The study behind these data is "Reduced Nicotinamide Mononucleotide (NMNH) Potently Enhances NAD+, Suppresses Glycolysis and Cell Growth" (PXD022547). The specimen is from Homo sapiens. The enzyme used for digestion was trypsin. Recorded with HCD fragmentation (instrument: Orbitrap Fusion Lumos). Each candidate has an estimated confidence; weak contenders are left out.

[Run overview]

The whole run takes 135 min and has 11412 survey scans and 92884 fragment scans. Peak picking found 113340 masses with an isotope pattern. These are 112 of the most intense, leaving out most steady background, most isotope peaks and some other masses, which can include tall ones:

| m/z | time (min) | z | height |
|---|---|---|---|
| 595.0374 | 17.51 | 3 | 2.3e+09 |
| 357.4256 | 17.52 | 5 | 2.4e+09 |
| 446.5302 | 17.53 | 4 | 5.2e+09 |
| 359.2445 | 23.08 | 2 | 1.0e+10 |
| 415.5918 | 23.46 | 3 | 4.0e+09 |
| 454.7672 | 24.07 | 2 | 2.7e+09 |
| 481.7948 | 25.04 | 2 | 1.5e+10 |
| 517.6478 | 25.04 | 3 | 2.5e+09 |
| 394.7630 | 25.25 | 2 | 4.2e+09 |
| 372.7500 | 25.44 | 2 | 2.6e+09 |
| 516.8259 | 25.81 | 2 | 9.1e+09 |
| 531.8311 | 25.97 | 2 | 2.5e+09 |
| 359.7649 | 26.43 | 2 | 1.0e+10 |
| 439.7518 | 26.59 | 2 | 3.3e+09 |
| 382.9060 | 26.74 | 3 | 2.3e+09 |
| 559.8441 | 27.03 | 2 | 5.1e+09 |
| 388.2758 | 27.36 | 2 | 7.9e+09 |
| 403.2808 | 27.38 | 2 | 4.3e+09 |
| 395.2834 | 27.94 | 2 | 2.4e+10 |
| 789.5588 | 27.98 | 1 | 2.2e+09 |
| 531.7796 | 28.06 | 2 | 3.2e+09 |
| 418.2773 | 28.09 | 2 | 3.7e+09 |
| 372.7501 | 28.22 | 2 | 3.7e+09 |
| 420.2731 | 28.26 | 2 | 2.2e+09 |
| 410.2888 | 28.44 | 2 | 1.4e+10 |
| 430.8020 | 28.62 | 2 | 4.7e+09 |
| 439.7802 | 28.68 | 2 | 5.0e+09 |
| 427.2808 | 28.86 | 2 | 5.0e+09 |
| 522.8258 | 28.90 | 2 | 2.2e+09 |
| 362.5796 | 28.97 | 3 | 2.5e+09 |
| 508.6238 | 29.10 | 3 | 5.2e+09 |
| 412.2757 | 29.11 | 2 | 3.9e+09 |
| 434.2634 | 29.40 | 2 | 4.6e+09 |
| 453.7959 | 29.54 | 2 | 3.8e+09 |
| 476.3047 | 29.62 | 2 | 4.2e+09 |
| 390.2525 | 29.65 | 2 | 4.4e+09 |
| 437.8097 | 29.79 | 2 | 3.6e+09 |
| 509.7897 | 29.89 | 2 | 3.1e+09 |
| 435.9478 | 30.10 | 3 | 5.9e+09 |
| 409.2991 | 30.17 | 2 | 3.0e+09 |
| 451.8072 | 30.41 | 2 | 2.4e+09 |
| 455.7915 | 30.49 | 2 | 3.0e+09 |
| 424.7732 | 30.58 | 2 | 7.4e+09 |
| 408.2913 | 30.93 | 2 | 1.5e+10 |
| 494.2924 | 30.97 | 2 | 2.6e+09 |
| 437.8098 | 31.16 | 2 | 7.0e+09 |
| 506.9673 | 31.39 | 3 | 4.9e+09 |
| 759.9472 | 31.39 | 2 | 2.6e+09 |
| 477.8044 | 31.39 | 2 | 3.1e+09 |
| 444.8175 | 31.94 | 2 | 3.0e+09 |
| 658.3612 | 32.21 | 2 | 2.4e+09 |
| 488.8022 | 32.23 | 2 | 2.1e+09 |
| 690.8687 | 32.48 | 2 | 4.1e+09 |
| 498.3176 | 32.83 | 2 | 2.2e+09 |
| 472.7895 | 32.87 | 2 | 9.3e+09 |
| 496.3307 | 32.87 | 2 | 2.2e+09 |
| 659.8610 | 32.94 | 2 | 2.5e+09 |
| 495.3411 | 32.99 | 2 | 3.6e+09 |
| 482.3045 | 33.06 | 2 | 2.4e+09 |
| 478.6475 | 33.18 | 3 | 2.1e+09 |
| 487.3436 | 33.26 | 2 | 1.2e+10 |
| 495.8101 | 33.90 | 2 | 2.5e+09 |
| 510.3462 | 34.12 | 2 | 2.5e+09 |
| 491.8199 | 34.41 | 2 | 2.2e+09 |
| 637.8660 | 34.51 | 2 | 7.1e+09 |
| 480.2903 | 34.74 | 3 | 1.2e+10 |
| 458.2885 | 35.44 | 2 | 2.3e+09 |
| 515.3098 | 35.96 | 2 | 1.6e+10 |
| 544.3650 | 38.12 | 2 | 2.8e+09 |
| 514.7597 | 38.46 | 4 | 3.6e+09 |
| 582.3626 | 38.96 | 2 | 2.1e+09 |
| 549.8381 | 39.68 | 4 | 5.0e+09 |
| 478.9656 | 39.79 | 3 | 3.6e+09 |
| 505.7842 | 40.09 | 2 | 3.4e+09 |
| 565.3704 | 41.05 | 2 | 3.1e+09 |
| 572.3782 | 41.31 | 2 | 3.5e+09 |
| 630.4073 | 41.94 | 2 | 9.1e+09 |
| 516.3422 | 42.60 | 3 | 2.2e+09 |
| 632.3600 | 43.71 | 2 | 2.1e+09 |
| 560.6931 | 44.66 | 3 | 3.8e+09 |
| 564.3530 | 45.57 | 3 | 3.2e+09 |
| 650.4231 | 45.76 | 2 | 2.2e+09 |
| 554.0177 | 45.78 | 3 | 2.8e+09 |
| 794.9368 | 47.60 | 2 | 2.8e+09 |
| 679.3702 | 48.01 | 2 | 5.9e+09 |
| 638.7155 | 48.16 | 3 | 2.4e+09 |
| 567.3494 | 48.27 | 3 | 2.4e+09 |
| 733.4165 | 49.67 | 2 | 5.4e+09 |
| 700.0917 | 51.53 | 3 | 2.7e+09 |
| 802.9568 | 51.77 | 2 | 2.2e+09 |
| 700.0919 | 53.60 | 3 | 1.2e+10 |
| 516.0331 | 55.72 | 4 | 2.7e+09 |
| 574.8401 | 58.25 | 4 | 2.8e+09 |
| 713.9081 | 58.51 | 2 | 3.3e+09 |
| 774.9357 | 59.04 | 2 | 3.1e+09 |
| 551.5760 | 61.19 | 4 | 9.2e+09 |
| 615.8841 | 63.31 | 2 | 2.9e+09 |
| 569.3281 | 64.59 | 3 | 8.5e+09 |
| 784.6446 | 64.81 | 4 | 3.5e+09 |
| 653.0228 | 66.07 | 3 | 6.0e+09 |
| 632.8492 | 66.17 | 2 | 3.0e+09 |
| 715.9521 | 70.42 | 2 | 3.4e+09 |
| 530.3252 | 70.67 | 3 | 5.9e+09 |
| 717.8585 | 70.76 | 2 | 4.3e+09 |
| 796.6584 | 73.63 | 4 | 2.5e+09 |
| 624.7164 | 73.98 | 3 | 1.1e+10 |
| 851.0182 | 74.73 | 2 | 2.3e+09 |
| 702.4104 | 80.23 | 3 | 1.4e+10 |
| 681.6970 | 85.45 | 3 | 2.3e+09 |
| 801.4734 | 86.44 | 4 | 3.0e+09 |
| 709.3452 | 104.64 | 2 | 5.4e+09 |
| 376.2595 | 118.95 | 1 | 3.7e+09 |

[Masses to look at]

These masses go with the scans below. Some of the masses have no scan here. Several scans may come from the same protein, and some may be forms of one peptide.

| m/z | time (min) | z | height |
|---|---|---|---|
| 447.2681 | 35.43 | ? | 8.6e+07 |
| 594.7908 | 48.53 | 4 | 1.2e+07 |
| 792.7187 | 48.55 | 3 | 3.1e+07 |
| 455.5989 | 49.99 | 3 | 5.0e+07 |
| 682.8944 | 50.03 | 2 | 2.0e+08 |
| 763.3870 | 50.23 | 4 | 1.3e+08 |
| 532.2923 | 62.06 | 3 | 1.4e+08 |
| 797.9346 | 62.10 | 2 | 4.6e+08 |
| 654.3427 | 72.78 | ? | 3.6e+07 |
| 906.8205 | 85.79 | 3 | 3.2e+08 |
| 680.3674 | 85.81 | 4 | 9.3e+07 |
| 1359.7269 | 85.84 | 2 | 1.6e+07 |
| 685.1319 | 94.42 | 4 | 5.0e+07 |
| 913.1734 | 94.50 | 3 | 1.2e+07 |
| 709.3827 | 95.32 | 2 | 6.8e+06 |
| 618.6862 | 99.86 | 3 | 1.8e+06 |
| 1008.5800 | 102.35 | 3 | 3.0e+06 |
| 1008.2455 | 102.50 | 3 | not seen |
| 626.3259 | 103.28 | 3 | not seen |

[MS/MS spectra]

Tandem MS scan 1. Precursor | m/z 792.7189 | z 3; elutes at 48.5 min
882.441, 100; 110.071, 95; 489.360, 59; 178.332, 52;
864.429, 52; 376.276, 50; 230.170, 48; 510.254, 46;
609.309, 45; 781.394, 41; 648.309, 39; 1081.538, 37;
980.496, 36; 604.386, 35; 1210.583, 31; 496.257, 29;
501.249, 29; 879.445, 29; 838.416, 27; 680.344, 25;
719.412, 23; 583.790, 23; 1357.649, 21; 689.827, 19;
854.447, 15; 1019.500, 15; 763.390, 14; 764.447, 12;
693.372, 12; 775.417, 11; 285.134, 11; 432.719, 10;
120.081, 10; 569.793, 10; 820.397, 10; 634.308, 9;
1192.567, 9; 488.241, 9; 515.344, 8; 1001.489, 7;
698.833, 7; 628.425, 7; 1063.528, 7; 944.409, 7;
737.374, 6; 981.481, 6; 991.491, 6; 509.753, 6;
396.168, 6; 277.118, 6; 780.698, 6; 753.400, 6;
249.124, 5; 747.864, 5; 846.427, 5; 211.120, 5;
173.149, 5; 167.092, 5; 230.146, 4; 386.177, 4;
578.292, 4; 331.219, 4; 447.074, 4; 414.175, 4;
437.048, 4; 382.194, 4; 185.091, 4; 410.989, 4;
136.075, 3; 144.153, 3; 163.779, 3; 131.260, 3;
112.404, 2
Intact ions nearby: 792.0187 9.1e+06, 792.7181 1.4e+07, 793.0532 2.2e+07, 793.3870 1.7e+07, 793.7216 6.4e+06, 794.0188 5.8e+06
Candidate: (tmt)-TYDATTHFETTC(cam)DDIK(tmt)
Certainty: 99%
From: Rab GDP dissociation inhibitor beta (GDI2, P50395)
Interpreted peaks: 376.276 [y1], 489.360 [y2], 604.386 [y3], 719.412 [y4], 879.445 [y5], 980.496 [y6], 1081.538 [y7], 1210.583 [y8], 1357.649 [y9], 747.864 [y10++], 331.219 [b1], 609.309 [b3], 680.344 [b4], 781.394 [b5], 882.441 [b6], 1019.500 [b7], 510.254 [b7++], 583.790 [b8++], 648.309 [b9++], 698.833 [b10++], 1063.528 [y7-H2O], 1192.567 [y8-H2O], 763.390 [b5-H2O], 864.429 [b6-H2O], 1001.489 [b7-H2O], 501.249 [b7-H2O++], 689.827 [b10-H2O++], 753.400 [a5], 854.447 [a6], 249.124 [int FE-CO], 277.118 [int FE], 285.134 [int HF], 396.168 [int HFE-H2O], 414.175 [int HFE], 110.071 [Imm-H], 120.081 [Imm-F], 136.075 [Imm-Y], 230.170 [whole tag]

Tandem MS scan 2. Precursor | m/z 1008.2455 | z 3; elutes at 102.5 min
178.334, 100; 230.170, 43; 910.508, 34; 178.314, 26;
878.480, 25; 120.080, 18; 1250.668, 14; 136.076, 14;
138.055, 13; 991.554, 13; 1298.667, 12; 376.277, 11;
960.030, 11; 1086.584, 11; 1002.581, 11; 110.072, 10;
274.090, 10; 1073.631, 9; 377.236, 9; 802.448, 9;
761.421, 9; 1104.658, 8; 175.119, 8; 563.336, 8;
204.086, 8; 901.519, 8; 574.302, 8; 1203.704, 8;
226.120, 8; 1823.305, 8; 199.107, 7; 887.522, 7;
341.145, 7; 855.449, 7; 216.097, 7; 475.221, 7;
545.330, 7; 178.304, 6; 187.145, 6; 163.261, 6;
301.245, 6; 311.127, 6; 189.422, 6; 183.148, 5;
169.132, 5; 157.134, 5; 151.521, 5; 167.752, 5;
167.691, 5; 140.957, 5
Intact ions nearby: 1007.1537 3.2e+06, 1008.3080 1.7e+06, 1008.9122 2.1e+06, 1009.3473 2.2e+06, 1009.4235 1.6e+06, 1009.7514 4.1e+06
Candidate: (tmt)-FVSISDLLVPK(tmt)DLGTESQIFISR
Certainty: 90%
From: Rab GDP dissociation inhibitor beta (GDI2, P50395)
Interpreted peaks: 175.119 [y1], 1250.668 [y11], 910.508 [y14++], 960.030 [y15++], 377.236 [b1], 563.336 [b3], 878.480 [b6], 991.554 [b7], 1104.658 [b8], 1203.704 [b9], 901.519 [y14-H2O++], 545.330 [b3-H2O], 1002.581 [parent-NH3+++], 120.080 [Imm-F], 230.170 [whole tag]

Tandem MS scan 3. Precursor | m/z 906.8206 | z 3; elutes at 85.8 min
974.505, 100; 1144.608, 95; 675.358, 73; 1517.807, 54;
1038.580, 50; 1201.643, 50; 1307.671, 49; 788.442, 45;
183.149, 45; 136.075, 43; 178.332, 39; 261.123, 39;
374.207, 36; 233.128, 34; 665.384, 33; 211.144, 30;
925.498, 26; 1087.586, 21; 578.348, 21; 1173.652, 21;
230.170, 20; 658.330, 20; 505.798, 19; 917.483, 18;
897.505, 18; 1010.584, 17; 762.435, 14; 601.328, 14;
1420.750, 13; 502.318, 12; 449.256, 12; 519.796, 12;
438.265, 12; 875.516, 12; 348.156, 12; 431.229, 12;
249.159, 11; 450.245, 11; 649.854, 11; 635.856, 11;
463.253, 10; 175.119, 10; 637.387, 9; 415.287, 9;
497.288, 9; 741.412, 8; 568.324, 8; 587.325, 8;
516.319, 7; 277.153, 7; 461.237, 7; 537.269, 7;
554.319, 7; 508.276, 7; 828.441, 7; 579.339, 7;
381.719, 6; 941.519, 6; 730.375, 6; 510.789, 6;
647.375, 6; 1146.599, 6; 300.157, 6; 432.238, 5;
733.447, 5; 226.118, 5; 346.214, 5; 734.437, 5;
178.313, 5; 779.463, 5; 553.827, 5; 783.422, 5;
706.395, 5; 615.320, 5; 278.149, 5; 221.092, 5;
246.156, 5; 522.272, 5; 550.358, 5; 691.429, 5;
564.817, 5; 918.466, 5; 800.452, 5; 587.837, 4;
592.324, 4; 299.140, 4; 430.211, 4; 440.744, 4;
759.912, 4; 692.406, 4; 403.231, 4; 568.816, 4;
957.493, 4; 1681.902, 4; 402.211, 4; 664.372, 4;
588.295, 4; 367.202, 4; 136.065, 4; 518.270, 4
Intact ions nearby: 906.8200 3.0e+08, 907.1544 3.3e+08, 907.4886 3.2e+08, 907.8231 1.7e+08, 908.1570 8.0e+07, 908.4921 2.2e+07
Candidate: YGK(tmt)SPYLYPLYGLGELPQGFAR
Certainty: 99%
From: Rab GDP dissociation inhibitor beta (GDI2, P50395) (or a close relative)
Interpreted peaks: 175.119 [y1], 246.156 [y2], 450.245 [y4], 675.358 [y6], 788.442 [y7], 917.483 [y8], 974.505 [y9], 1087.586 [y10], 1144.608 [y11], 1307.671 [y12], 1420.750 [y13], 1517.807 [y14], 221.092 [b2], 578.348 [b3], 665.384 [b4], 762.435 [b5], 381.719 [b5++], 925.498 [b6], 463.253 [b6++], 1038.580 [b7], 519.796 [b7++], 1201.643 [b8], 601.328 [b8++], 649.854 [b9++], 706.395 [b10++], 432.238 [y4-H2O], 658.330 [y6-NH3], 647.375 [b4-H2O], 510.789 [b7-H2O++], 592.324 [b8-H2O++], 550.358 [a3], 637.387 [a4], 734.437 [a5], 897.505 [a6], 1010.584 [a7], 1173.652 [a8], 183.149 [int PL-CO], 211.144 [int PL], 226.118 [int PQ], 233.128 [int PY-CO], 249.159 [int YL-CO], 261.123 [int PY], 277.153 [int YL], 300.157 [int LGE], 348.156 [int SPY], 374.207 [int PYL], 415.287 [int GK(tmt)], 430.211 [int PQGF], 431.229 [int PLYG], 461.237 [int SPYL], 502.318 [int GK(tmt)S], 537.269 [int PYLY], 136.075 [Imm-Y], 230.170 [whole tag]

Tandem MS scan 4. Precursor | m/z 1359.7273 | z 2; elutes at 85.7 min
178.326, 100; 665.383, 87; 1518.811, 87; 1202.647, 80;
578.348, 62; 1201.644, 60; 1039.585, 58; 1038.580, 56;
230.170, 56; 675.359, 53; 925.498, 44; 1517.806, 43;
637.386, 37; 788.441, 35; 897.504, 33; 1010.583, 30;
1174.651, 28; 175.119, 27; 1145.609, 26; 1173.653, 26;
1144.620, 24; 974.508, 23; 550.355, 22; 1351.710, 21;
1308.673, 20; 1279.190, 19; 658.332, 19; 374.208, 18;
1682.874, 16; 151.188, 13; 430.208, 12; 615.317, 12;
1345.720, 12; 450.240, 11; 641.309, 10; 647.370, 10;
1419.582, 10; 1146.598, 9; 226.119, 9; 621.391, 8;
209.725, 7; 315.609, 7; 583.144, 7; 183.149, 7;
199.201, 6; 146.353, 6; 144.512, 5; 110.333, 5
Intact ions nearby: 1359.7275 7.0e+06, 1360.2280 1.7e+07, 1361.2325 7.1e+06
The same neutral mass as scan 3, at another charge and at about the same time. Shared peaks include scan 3's b8, y1, y4, y6, y7, y9, y11 and y14.
Candidate: YGK(tmt)SPYLYPLYGLGELPQGFAR
Certainty: 99%
From: Rab GDP dissociation inhibitor beta (GDI2, P50395) (or a close relative)
Interpreted peaks: 175.119 [y1], 450.240 [y4], 675.359 [y6], 788.441 [y7], 974.508 [y9], 1144.620 [y11], 1517.806 [y14], 578.348 [b3], 665.383 [b4], 925.498 [b6], 1038.580 [b7], 1201.644 [b8], 658.332 [y6-NH3], 647.370 [b4-H2O], 550.355 [a3], 637.386 [a4], 897.504 [a6], 1010.583 [a7], 1173.653 [a8], 226.119 [int PQ], 374.208 [int PYL], 430.208 [int PQGF], 230.170 [whole tag], 1039.585 [b7 13C], 1174.651 [a8 13C], 1202.647 [b8 13C]

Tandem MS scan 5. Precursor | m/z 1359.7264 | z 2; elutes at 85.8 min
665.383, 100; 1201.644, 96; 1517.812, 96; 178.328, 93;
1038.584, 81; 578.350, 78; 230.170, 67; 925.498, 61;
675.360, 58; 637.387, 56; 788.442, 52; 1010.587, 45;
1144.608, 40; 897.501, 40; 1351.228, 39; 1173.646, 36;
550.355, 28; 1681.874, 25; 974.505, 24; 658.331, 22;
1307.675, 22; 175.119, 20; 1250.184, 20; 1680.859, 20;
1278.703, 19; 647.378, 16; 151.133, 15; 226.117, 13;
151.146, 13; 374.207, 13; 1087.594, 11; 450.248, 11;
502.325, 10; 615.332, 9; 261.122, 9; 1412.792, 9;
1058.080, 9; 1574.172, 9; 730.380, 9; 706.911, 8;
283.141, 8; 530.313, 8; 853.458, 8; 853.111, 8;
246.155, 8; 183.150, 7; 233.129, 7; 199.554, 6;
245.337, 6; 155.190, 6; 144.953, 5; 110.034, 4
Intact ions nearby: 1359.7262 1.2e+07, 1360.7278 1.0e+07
The same neutral mass as scan 3, in a different charge state and at about the same time. Recurring here: that scan's y4, y6, y7, y9, y10, y11, y12 and y14.
Candidate: YGK(tmt)SPYLYPLYGLGELPQGFAR
Certainty: 99%
From: Rab GDP dissociation inhibitor beta (GDI2, P50395) (or a close relative)
Interpreted peaks: 175.119 [y1], 246.155 [y2], 450.248 [y4], 675.360 [y6], 788.442 [y7], 974.505 [y9], 1087.594 [y10], 1144.608 [y11], 1307.675 [y12], 1517.812 [y14], 1680.859 [y15], 578.350 [b3], 665.383 [b4], 925.498 [b6], 1038.584 [b7], 1201.644 [b8], 658.331 [y6-NH3], 647.378 [b4-H2O], 550.355 [a3], 637.387 [a4], 897.501 [a6], 1010.587 [a7], 1173.646 [a8], 1351.228 [parent-NH3++], 226.117 [int PQ], 233.129 [int PY-CO], 261.122 [int PY], 283.141 [int PQG], 374.207 [int PYL], 230.170 [whole tag], 1681.874 [y15 13C]

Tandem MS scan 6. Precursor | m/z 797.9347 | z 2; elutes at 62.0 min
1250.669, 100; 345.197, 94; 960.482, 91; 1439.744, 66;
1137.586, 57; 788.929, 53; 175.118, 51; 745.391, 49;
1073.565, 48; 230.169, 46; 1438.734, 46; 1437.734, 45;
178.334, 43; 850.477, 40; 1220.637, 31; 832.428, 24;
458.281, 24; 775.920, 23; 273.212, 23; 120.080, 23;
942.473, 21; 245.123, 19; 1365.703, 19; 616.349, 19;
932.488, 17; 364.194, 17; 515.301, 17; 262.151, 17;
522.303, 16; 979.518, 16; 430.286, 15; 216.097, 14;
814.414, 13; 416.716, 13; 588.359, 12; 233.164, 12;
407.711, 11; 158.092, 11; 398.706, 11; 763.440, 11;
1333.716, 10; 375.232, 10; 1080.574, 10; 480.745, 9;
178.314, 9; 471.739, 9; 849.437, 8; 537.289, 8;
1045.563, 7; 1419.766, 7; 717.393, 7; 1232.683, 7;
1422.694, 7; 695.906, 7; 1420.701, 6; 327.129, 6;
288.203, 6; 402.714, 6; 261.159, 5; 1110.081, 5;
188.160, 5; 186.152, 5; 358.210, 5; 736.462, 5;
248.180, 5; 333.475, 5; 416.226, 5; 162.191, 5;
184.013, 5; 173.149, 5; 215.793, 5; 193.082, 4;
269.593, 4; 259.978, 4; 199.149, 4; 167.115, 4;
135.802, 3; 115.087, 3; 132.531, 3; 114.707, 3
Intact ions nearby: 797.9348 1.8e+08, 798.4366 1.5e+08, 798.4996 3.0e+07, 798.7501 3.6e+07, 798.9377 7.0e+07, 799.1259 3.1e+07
Candidate: (tmt)-DLGTESQIFISR
Certainty: 99%
From: Rab GDP dissociation inhibitor beta (GDI2, P50395)
Interpreted peaks: 175.118 [y1], 262.151 [y2], 375.232 [y3], 522.303 [y4], 763.440 [y6], 850.477 [y7], 979.518 [y8], 1080.574 [y9], 1137.586 [y10], 1250.669 [y11], 345.197 [b1], 458.281 [b2], 515.301 [b3], 616.349 [b4], 745.391 [b5], 832.428 [b6], 960.482 [b7], 1073.565 [b8], 1220.637 [b9], 1333.716 [b10], 158.092 [y1-NH3], 245.123 [y2-NH3], 358.210 [y3-NH3], 814.414 [b6-H2O], 942.473 [b7-H2O], 430.286 [a2], 588.359 [a4], 717.393 [a5], 932.488 [a7], 788.929 [parent-H2O++], 216.097 [int SQ], 233.164 [int IF-CO], 261.159 [int IF], 120.080 [Imm-F], 230.169 [whole tag]

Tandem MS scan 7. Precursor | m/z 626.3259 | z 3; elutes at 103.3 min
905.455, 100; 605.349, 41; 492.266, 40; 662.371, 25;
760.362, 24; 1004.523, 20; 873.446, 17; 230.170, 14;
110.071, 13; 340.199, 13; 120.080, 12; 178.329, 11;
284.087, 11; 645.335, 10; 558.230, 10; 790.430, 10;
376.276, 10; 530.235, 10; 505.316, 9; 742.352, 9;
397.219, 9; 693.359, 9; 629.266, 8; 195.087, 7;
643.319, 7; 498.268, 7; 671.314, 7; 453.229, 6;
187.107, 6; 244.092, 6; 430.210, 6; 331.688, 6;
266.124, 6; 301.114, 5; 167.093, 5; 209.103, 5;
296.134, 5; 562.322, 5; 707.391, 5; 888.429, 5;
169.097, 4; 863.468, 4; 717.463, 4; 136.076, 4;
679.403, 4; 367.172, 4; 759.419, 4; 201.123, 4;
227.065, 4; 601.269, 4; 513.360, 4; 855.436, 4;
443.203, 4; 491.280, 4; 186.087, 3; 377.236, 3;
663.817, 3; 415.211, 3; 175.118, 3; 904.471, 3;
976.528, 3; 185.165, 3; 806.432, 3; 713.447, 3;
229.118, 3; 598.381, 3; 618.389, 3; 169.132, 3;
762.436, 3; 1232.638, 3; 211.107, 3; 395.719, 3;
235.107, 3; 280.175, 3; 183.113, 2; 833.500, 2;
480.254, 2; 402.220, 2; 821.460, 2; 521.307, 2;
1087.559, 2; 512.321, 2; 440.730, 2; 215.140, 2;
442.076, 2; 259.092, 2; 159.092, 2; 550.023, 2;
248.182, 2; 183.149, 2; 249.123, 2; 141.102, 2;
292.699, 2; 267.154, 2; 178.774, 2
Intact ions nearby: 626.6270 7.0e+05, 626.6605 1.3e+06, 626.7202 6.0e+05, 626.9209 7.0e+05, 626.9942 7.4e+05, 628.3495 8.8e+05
Candidate: (tmt)-FDLGQDVIDFTGHAL
Certainty: 99%
From: Rab GDP dissociation inhibitor beta (GDI2, P50395) (or a close relative)
Interpreted peaks: 340.199 [y3], 397.219 [y4], 498.268 [y5], 645.335 [y6], 760.362 [y7], 873.446 [y8], 693.359 [y13++], 377.236 [b1], 492.266 [b2], 605.349 [b3], 662.371 [b4], 790.430 [b5], 905.455 [b6], 1004.523 [b7], 1232.638 [b9], 480.254 [y5-H2O], 742.352 [y7-H2O], 855.436 [y8-H2O], 888.429 [b6-NH3], 762.436 [a5], 976.528 [a7], 167.093 [int GH-CO], 186.087 [int GQ], 195.087 [int GH], 201.123 [int DL-CO], 209.103 [int HA], 229.118 [int DL], 244.092 [int QD], 249.123 [int FT], 266.124 [int GHA], 296.134 [int TGH], 301.114 [int GQD], 367.172 [int TGHA], 443.203 [int FTGH], 110.071 [Imm-H], 120.080 [Imm-F], 230.170 [whole tag]

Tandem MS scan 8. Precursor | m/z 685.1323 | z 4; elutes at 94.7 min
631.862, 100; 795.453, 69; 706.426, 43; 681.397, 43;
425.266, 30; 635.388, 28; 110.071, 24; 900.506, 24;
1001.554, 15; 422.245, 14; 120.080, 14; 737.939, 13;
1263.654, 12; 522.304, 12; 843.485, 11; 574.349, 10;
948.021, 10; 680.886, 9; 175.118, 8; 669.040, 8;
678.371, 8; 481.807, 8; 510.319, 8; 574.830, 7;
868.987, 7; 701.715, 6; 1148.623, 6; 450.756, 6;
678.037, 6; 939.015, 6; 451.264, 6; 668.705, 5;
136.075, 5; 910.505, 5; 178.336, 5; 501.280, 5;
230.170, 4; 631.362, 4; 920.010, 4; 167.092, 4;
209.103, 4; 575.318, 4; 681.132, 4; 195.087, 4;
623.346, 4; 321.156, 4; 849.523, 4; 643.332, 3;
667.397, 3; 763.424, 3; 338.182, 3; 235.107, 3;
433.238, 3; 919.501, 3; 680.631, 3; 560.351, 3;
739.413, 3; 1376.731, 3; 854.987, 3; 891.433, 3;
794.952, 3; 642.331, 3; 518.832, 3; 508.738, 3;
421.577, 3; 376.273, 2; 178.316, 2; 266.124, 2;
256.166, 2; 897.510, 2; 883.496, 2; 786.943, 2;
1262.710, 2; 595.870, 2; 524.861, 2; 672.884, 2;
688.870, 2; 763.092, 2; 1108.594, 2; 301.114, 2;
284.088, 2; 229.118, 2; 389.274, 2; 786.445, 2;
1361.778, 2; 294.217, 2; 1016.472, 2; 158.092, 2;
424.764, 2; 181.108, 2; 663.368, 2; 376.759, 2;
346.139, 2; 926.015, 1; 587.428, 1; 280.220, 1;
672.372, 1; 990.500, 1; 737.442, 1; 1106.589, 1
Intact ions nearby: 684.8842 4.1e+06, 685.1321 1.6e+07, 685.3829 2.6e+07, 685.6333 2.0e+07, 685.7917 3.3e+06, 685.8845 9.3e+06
Candidate: (tmt)-K(tmt)FDLGQDVIDFTGHALALYR
Certainty: 99%
From: Rab GDP dissociation inhibitor beta (GDI2, P50395) (or a close relative)
Interpreted peaks: 175.118 [y1], 338.182 [y2], 451.264 [y3], 522.304 [y4], 635.388 [y5], 706.426 [y6], 843.485 [y7], 422.245 [y7++], 900.506 [y8], 450.756 [y8++], 1001.554 [y9], 501.280 [y9++], 1148.623 [y10], 1263.654 [y11], 1376.731 [y12], 688.870 [y12++], 587.428 [b1], 294.217 [b1++], 849.523 [b3], 425.266 [b3++], 481.807 [b4++], 510.319 [b5++], 574.349 [b6++], 1262.710 [b7], 631.862 [b7++], 1361.778 [b8], 681.397 [b8++], 737.939 [b9++], 795.453 [b10++], 868.987 [b11++], 948.021 [b13++], 678.037 [b14+++], 701.715 [b15+++], 739.413 [b16+++], 763.092 [b17+++], 158.092 [y1-NH3], 321.156 [y2-NH3], 623.346 [b7-NH3++], 672.884 [b8-NH3++], 786.445 [b10-H2O++], 786.943 [b10-NH3++], 910.505 [b12-H2O++], 939.015 [b13-H2O++], 680.631 [parent-H2O++++], 167.092 [int GH-CO], 181.108 [int HA-CO], 195.087 [int GH], 209.103 [int HA], 229.118 [int DL], 256.166 [int ALA], 266.124 [int GHA], 301.114 [int GQD], 110.071 [Imm-H], 120.080 [Imm-F], 136.075 [Imm-Y], 230.170 [whole tag], 678.371 [b14+++ 13C], 680.886 [parent-H2O++++ 13C], 681.132 [parent-H2O++++ 13C2], 763.424 [b17+++ 13C]

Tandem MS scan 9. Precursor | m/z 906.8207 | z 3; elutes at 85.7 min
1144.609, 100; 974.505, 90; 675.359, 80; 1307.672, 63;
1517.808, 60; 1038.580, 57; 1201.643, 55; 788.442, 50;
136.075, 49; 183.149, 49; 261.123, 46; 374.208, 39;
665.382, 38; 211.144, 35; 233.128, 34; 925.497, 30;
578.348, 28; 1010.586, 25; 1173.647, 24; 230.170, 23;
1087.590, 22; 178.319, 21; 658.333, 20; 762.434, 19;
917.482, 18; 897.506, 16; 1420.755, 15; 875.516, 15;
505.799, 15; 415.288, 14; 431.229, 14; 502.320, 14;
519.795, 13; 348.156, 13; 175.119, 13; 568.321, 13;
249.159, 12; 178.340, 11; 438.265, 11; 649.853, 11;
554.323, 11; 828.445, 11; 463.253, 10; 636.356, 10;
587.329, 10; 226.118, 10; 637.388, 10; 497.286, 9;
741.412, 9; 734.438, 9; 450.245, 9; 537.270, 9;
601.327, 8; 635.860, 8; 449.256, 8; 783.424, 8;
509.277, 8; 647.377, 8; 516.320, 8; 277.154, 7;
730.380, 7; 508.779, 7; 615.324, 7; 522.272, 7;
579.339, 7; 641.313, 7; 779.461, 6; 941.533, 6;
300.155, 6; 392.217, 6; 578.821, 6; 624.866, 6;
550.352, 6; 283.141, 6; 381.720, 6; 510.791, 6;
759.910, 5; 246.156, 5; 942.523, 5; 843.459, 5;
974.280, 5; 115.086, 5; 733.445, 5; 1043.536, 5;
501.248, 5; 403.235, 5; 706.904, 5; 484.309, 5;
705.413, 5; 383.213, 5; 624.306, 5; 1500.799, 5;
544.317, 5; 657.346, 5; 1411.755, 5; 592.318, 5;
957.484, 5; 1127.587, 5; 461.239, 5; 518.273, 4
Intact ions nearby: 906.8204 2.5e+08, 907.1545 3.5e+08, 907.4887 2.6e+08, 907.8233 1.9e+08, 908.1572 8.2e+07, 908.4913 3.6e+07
Same neutral mass as scan 4, at another charge and at about the same time. Recurring here: that scan's b8, y1, y4, y6, y7, y9, y11 and y14.
Candidate: YGK(tmt)SPYLYPLYGLGELPQGFAR
Certainty: 99%
From: Rab GDP dissociation inhibitor beta (GDI2, P50395) (or a close relative)
Interpreted peaks: 175.119 [y1], 246.156 [y2], 450.245 [y4], 675.359 [y6], 788.442 [y7], 917.482 [y8], 974.505 [y9], 1087.590 [y10], 1144.609 [y11], 1307.672 [y12], 1420.755 [y13], 1517.808 [y14], 578.348 [b3], 665.382 [b4], 762.434 [b5], 381.720 [b5++], 925.497 [b6], 463.253 [b6++], 1038.580 [b7], 519.795 [b7++], 1201.643 [b8], 601.327 [b8++], 649.853 [b9++], 658.333 [y6-NH3], 957.484 [y9-NH3], 1127.587 [y11-NH3], 647.377 [b4-H2O], 510.791 [b7-H2O++], 592.318 [b8-H2O++], 550.352 [a3], 637.388 [a4], 734.438 [a5], 897.506 [a6], 1010.586 [a7], 1173.647 [a8], 183.149 [int PL-CO], 211.144 [int PL], 226.118 [int PQ], 233.128 [int PY-CO], 249.159 [int YL-CO], 261.123 [int PY], 277.154 [int YL], 283.141 [int PQG], 300.155 [int LGE], 348.156 [int SPY], 374.208 [int PYL], 415.288 [int GK(tmt)], 431.229 [int PLYG], 461.239 [int SPYL], 484.309 [int GK(tmt)S-H2O], 501.248 [int PQGFA], 502.320 [int GK(tmt)S], 537.270 [int PYLY], 705.413 [int K(tmt)SPY], 136.075 [Imm-Y], 230.170 [whole tag]

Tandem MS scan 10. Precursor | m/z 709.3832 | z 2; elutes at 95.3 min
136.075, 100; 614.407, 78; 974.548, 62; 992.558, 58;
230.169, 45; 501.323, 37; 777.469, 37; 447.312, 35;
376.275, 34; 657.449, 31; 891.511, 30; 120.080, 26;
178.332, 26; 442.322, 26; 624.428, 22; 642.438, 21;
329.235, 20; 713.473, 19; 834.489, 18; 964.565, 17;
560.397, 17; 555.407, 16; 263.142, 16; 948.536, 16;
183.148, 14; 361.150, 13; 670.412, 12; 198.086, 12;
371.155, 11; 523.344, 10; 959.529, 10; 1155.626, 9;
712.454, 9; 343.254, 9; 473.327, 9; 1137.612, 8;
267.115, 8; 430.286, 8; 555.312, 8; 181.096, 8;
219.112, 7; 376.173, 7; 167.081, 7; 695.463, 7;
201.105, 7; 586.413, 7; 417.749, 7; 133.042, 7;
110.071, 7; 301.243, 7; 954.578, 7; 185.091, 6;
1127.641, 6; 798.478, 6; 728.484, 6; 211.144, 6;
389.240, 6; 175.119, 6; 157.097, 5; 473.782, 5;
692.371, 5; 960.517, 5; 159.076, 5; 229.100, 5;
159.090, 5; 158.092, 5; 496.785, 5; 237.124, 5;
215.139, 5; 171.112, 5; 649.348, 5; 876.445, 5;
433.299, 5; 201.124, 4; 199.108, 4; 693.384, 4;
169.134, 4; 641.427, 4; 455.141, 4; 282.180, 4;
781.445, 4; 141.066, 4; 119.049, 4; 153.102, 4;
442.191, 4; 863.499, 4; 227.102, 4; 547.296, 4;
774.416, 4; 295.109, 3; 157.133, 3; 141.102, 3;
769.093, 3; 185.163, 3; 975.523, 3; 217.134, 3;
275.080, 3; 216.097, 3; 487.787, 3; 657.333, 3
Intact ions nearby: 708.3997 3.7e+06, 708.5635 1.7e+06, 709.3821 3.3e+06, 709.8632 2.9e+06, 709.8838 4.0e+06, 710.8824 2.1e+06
Candidate: (tmt)-LSAIYGGTYML
Certainty: 99%
From: Rab GDP dissociation inhibitor beta (GDI2, P50395) (or a close relative)
Interpreted peaks: 263.142 [y2], 343.254 [b1], 430.286 [b2], 501.323 [b3], 614.407 [b4], 777.469 [b5], 834.489 [b6], 891.511 [b7], 992.558 [b8], 1155.626 [b9], 974.548 [b8-H2O], 1137.612 [b9-H2O], 473.327 [a3], 586.413 [a4], 964.565 [a8], 198.086 [int GGT-H2O], 216.097 [int GGT], 136.075 [Imm-Y], 230.169 [whole tag]

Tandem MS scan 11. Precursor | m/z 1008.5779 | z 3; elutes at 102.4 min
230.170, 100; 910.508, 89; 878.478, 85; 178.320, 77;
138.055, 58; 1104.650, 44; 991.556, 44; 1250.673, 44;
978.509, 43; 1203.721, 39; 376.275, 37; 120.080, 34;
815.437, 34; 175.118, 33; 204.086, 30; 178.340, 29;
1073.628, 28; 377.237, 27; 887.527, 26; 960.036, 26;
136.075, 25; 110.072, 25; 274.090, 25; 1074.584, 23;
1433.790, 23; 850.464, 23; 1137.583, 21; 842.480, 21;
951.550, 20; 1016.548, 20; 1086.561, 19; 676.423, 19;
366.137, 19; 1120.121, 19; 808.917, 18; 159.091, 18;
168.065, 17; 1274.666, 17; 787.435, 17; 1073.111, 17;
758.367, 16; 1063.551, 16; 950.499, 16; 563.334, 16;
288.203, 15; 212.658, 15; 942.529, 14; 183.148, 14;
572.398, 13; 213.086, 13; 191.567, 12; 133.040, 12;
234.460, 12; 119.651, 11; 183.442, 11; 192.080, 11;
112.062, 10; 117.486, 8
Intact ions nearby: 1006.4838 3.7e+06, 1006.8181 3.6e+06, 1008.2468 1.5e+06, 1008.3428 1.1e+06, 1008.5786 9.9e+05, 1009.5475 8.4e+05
Candidate: (tmt)-FVSISDLLVPK(tmt)DLGTESQIFISR as its M+1 isotope
Certainty: 99%
From: Rab GDP dissociation inhibitor beta (GDI2, P50395)
Interpreted peaks: 175.118 [y1], 850.464 [y7], 1137.583 [y10], 1250.673 [y11], 910.508 [y14++], 960.036 [y15++], 1073.111 [y17++], 377.237 [b1], 563.334 [b3], 676.423 [b4], 878.478 [b6], 991.556 [b7], 1104.650 [b8], 1203.721 [b9], 1063.551 [y9-NH3], 120.080 [Imm-F], 230.170 [whole tag]

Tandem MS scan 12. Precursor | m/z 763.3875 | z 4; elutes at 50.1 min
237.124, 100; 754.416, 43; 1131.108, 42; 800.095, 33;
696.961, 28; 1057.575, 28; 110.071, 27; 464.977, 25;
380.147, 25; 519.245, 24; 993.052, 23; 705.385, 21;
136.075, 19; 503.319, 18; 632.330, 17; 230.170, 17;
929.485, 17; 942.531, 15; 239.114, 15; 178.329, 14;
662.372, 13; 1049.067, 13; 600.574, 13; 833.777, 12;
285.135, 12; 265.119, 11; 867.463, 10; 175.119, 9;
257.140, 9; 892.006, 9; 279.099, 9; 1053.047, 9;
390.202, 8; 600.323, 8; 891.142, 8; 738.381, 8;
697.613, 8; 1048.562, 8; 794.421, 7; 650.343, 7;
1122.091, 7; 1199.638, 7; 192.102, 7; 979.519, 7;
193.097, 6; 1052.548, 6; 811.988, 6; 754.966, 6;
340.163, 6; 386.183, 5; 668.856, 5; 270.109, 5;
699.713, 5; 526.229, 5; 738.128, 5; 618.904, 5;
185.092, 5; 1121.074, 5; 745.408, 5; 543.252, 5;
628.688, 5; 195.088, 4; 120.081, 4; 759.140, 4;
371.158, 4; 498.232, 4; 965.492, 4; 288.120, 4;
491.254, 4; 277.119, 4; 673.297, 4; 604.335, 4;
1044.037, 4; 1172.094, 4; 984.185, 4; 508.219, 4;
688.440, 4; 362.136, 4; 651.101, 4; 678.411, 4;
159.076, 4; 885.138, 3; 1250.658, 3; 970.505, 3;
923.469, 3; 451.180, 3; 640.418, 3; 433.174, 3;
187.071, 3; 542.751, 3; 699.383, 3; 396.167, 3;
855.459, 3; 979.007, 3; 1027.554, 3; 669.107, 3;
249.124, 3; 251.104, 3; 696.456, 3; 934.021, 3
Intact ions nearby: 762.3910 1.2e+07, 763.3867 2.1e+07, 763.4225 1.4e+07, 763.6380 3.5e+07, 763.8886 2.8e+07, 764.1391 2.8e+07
Candidate: TYDATTHFETTC(cam)DDIK(tmt)NIYK(tmt)R
Certainty: 99%
From: Rab GDP dissociation inhibitor beta (GDI2, P50395)
Interpreted peaks: 175.119 [y1], 640.418 [y6++], 696.961 [y7++], 464.977 [y7+++], 503.319 [y8+++], 811.988 [y9++], 892.006 [y10++], 942.531 [y11++], 628.688 [y11+++], 993.052 [y12++], 662.372 [y12+++], 1057.575 [y13++], 705.385 [y13+++], 1131.108 [y14++], 754.416 [y14+++], 1199.638 [y15++], 800.095 [y15+++], 833.777 [y16+++], 867.463 [y17+++], 891.142 [y18+++], 929.485 [y19+++], 738.128 [y20++++], 265.119 [b2], 380.147 [b3], 451.180 [b4], 678.411 [y3-NH3], 934.021 [y11-NH3++], 1048.562 [y13-H2O++], 1049.067 [y13-NH3++], 362.136 [b3-H2O], 433.174 [b4-H2O], 237.124 [a2], 759.140 [parent-NH3++++], 159.076 [int DA-CO], 187.071 [int DA], 239.114 [int TH], 249.124 [int FE-CO], 251.104 [int YD-CO], 257.140 [int HF-CO], 270.109 [int DAT-H2O], 277.119 [int FE], 279.099 [int YD], 285.135 [int HF], 288.120 [int DAT], 340.163 [int TTH], 386.183 [int THF], 110.071 [Imm-H], 120.081 [Imm-F], 136.075 [Imm-Y], 230.170 [whole tag], 738.381 [y20++++ 13C]

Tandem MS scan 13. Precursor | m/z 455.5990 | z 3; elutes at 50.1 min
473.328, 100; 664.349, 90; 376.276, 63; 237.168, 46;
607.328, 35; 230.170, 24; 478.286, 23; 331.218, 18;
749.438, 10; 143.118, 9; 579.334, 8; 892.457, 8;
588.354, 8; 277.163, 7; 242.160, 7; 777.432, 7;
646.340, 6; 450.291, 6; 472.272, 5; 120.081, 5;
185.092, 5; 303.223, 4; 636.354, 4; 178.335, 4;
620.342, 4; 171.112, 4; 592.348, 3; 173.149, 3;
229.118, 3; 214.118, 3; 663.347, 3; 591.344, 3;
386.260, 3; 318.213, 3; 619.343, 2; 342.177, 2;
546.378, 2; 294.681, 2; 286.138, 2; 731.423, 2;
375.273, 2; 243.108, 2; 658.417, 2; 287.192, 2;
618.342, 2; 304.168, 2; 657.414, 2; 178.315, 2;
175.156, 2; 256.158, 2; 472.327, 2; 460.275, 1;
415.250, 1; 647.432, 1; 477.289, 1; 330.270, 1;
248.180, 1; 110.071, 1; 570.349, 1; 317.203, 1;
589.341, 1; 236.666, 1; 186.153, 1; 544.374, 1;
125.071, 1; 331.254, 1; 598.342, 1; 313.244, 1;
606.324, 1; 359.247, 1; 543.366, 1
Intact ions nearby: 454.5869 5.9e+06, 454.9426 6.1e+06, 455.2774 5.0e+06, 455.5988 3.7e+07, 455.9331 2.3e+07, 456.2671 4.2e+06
Candidate: (tmt)-TFEGIDPK(tmt)
Certainty: 99%
From: Rab GDP dissociation inhibitor beta (GDI2, P50395)
Interpreted peaks: 376.276 [y1], 473.328 [y2], 237.168 [y2++], 588.354 [y3], 294.681 [y3++], 331.218 [b1], 478.286 [b2], 607.328 [b3], 664.349 [b4], 777.432 [b5], 892.457 [b6], 359.247 [y1-NH3], 570.349 [y3-H2O], 460.275 [b2-H2O], 646.340 [b4-H2O], 303.223 [a1], 450.291 [a2], 579.334 [a3], 636.354 [a4], 749.438 [a5], 143.118 [int GI-CO], 171.112 [int GI], 229.118 [int ID], 286.138 [int GID], 120.081 [Imm-F], 230.170 [whole tag]
Likely co-fragmented peptide: (tmt)-GGAGFPTGLK(tmt), charge 3, m/z 454.94; its peaks: 415.250 [b3], 472.272 [b4], 546.378 [y3], 619.343 [b5], 647.432 [y4]

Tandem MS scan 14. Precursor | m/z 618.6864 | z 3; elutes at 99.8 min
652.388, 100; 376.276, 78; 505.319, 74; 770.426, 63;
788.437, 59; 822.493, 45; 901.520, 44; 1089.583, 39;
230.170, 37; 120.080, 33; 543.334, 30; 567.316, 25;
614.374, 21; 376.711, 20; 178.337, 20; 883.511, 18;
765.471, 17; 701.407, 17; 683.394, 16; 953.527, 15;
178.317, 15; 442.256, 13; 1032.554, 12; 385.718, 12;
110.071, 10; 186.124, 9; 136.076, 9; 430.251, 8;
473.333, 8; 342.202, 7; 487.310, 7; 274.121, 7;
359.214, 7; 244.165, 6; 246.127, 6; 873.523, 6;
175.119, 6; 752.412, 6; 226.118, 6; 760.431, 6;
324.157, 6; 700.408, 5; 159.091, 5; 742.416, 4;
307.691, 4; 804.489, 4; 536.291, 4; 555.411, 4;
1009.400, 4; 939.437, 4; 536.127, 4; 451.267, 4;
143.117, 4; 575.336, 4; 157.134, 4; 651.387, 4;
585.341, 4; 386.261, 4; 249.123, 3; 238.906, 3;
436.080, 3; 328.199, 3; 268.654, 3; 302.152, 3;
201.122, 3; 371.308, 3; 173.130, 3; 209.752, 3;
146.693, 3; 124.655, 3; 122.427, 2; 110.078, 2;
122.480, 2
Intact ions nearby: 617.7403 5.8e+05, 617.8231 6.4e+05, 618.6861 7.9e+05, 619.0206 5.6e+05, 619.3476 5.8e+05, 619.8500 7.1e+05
Candidate: (tmt)-EALASSLMGLFEK(tmt)
Certainty: 99%
From: Rab GDP dissociation inhibitor beta (GDI2, P50395)
Interpreted peaks: 376.276 [y1], 505.319 [y2], 652.388 [y3], 765.471 [y4], 822.493 [y5], 953.527 [y6], 359.214 [b1], 430.251 [b2], 543.334 [b3], 614.374 [b4], 701.407 [b5], 788.437 [b6], 901.520 [b7], 1032.554 [b8], 1089.583 [b9], 487.310 [y2-H2O], 804.489 [y5-H2O], 683.394 [b5-H2O], 770.426 [b6-H2O], 883.511 [b7-H2O], 873.523 [a7], 173.130 [int SL-CO], 201.122 [int SL], 302.152 [int LMG], 120.080 [Imm-F], 230.170 [whole tag]

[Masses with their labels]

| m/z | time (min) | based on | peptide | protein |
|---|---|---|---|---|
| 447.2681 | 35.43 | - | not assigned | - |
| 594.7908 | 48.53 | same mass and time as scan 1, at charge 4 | (tmt)-TYDATTHFETTC(cam)DDIK(tmt) | GDI2 |
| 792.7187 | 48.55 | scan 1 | (tmt)-TYDATTHFETTC(cam)DDIK(tmt) | GDI2 |
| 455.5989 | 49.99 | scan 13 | (tmt)-TFEGIDPK(tmt) | GDI2 |
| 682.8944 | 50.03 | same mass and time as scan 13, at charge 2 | (tmt)-TFEGIDPK(tmt) | GDI2 |
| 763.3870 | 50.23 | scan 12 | TYDATTHFETTC(cam)DDIK(tmt)NIYK(tmt)R | GDI2 |
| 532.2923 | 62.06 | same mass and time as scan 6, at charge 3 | (tmt)-DLGTESQIFISR | GDI2 |
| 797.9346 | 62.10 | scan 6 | (tmt)-DLGTESQIFISR | GDI2 |
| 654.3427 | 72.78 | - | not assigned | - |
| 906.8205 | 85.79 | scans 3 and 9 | YGK(tmt)SPYLYPLYGLGELPQGFAR | GDI2 (or a close relative) |
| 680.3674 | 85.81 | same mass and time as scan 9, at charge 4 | YGK(tmt)SPYLYPLYGLGELPQGFAR | GDI2 (or a close relative) |
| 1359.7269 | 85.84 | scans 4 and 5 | YGK(tmt)SPYLYPLYGLGELPQGFAR | GDI2 (or a close relative) |
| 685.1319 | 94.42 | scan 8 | (tmt)-K(tmt)FDLGQDVIDFTGHALALYR | GDI2 (or a close relative) |
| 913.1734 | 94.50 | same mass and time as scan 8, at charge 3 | (tmt)-K(tmt)FDLGQDVIDFTGHALALYR | GDI2 (or a close relative) |
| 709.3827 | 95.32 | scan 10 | (tmt)-LSAIYGGTYML | GDI2 (or a close relative) |
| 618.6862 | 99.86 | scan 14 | (tmt)-EALASSLMGLFEK(tmt) | GDI2 |
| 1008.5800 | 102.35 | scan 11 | (tmt)-FVSISDLLVPK(tmt)DLGTESQIFISR as its M+1 isotope | GDI2 |
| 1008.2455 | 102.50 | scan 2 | (tmt)-FVSISDLLVPK(tmt)DLGTESQIFISR | GDI2 |
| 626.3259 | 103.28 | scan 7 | (tmt)-FDLGQDVIDFTGHAL | GDI2 (or a close relative) |

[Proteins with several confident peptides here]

- Scans 1, 2, 3, 4, 5, 6, 7, 8, 9, 10, 11, 12, 13 and 14: 10 peptides of Rab GDP dissociation inhibitor beta (GDI2, P50395). These scans cover residues 125-137, 157-164, 174-193, 219-251 and 380-423 of its 445 residues. 4 of the peptides could also come from a close relative.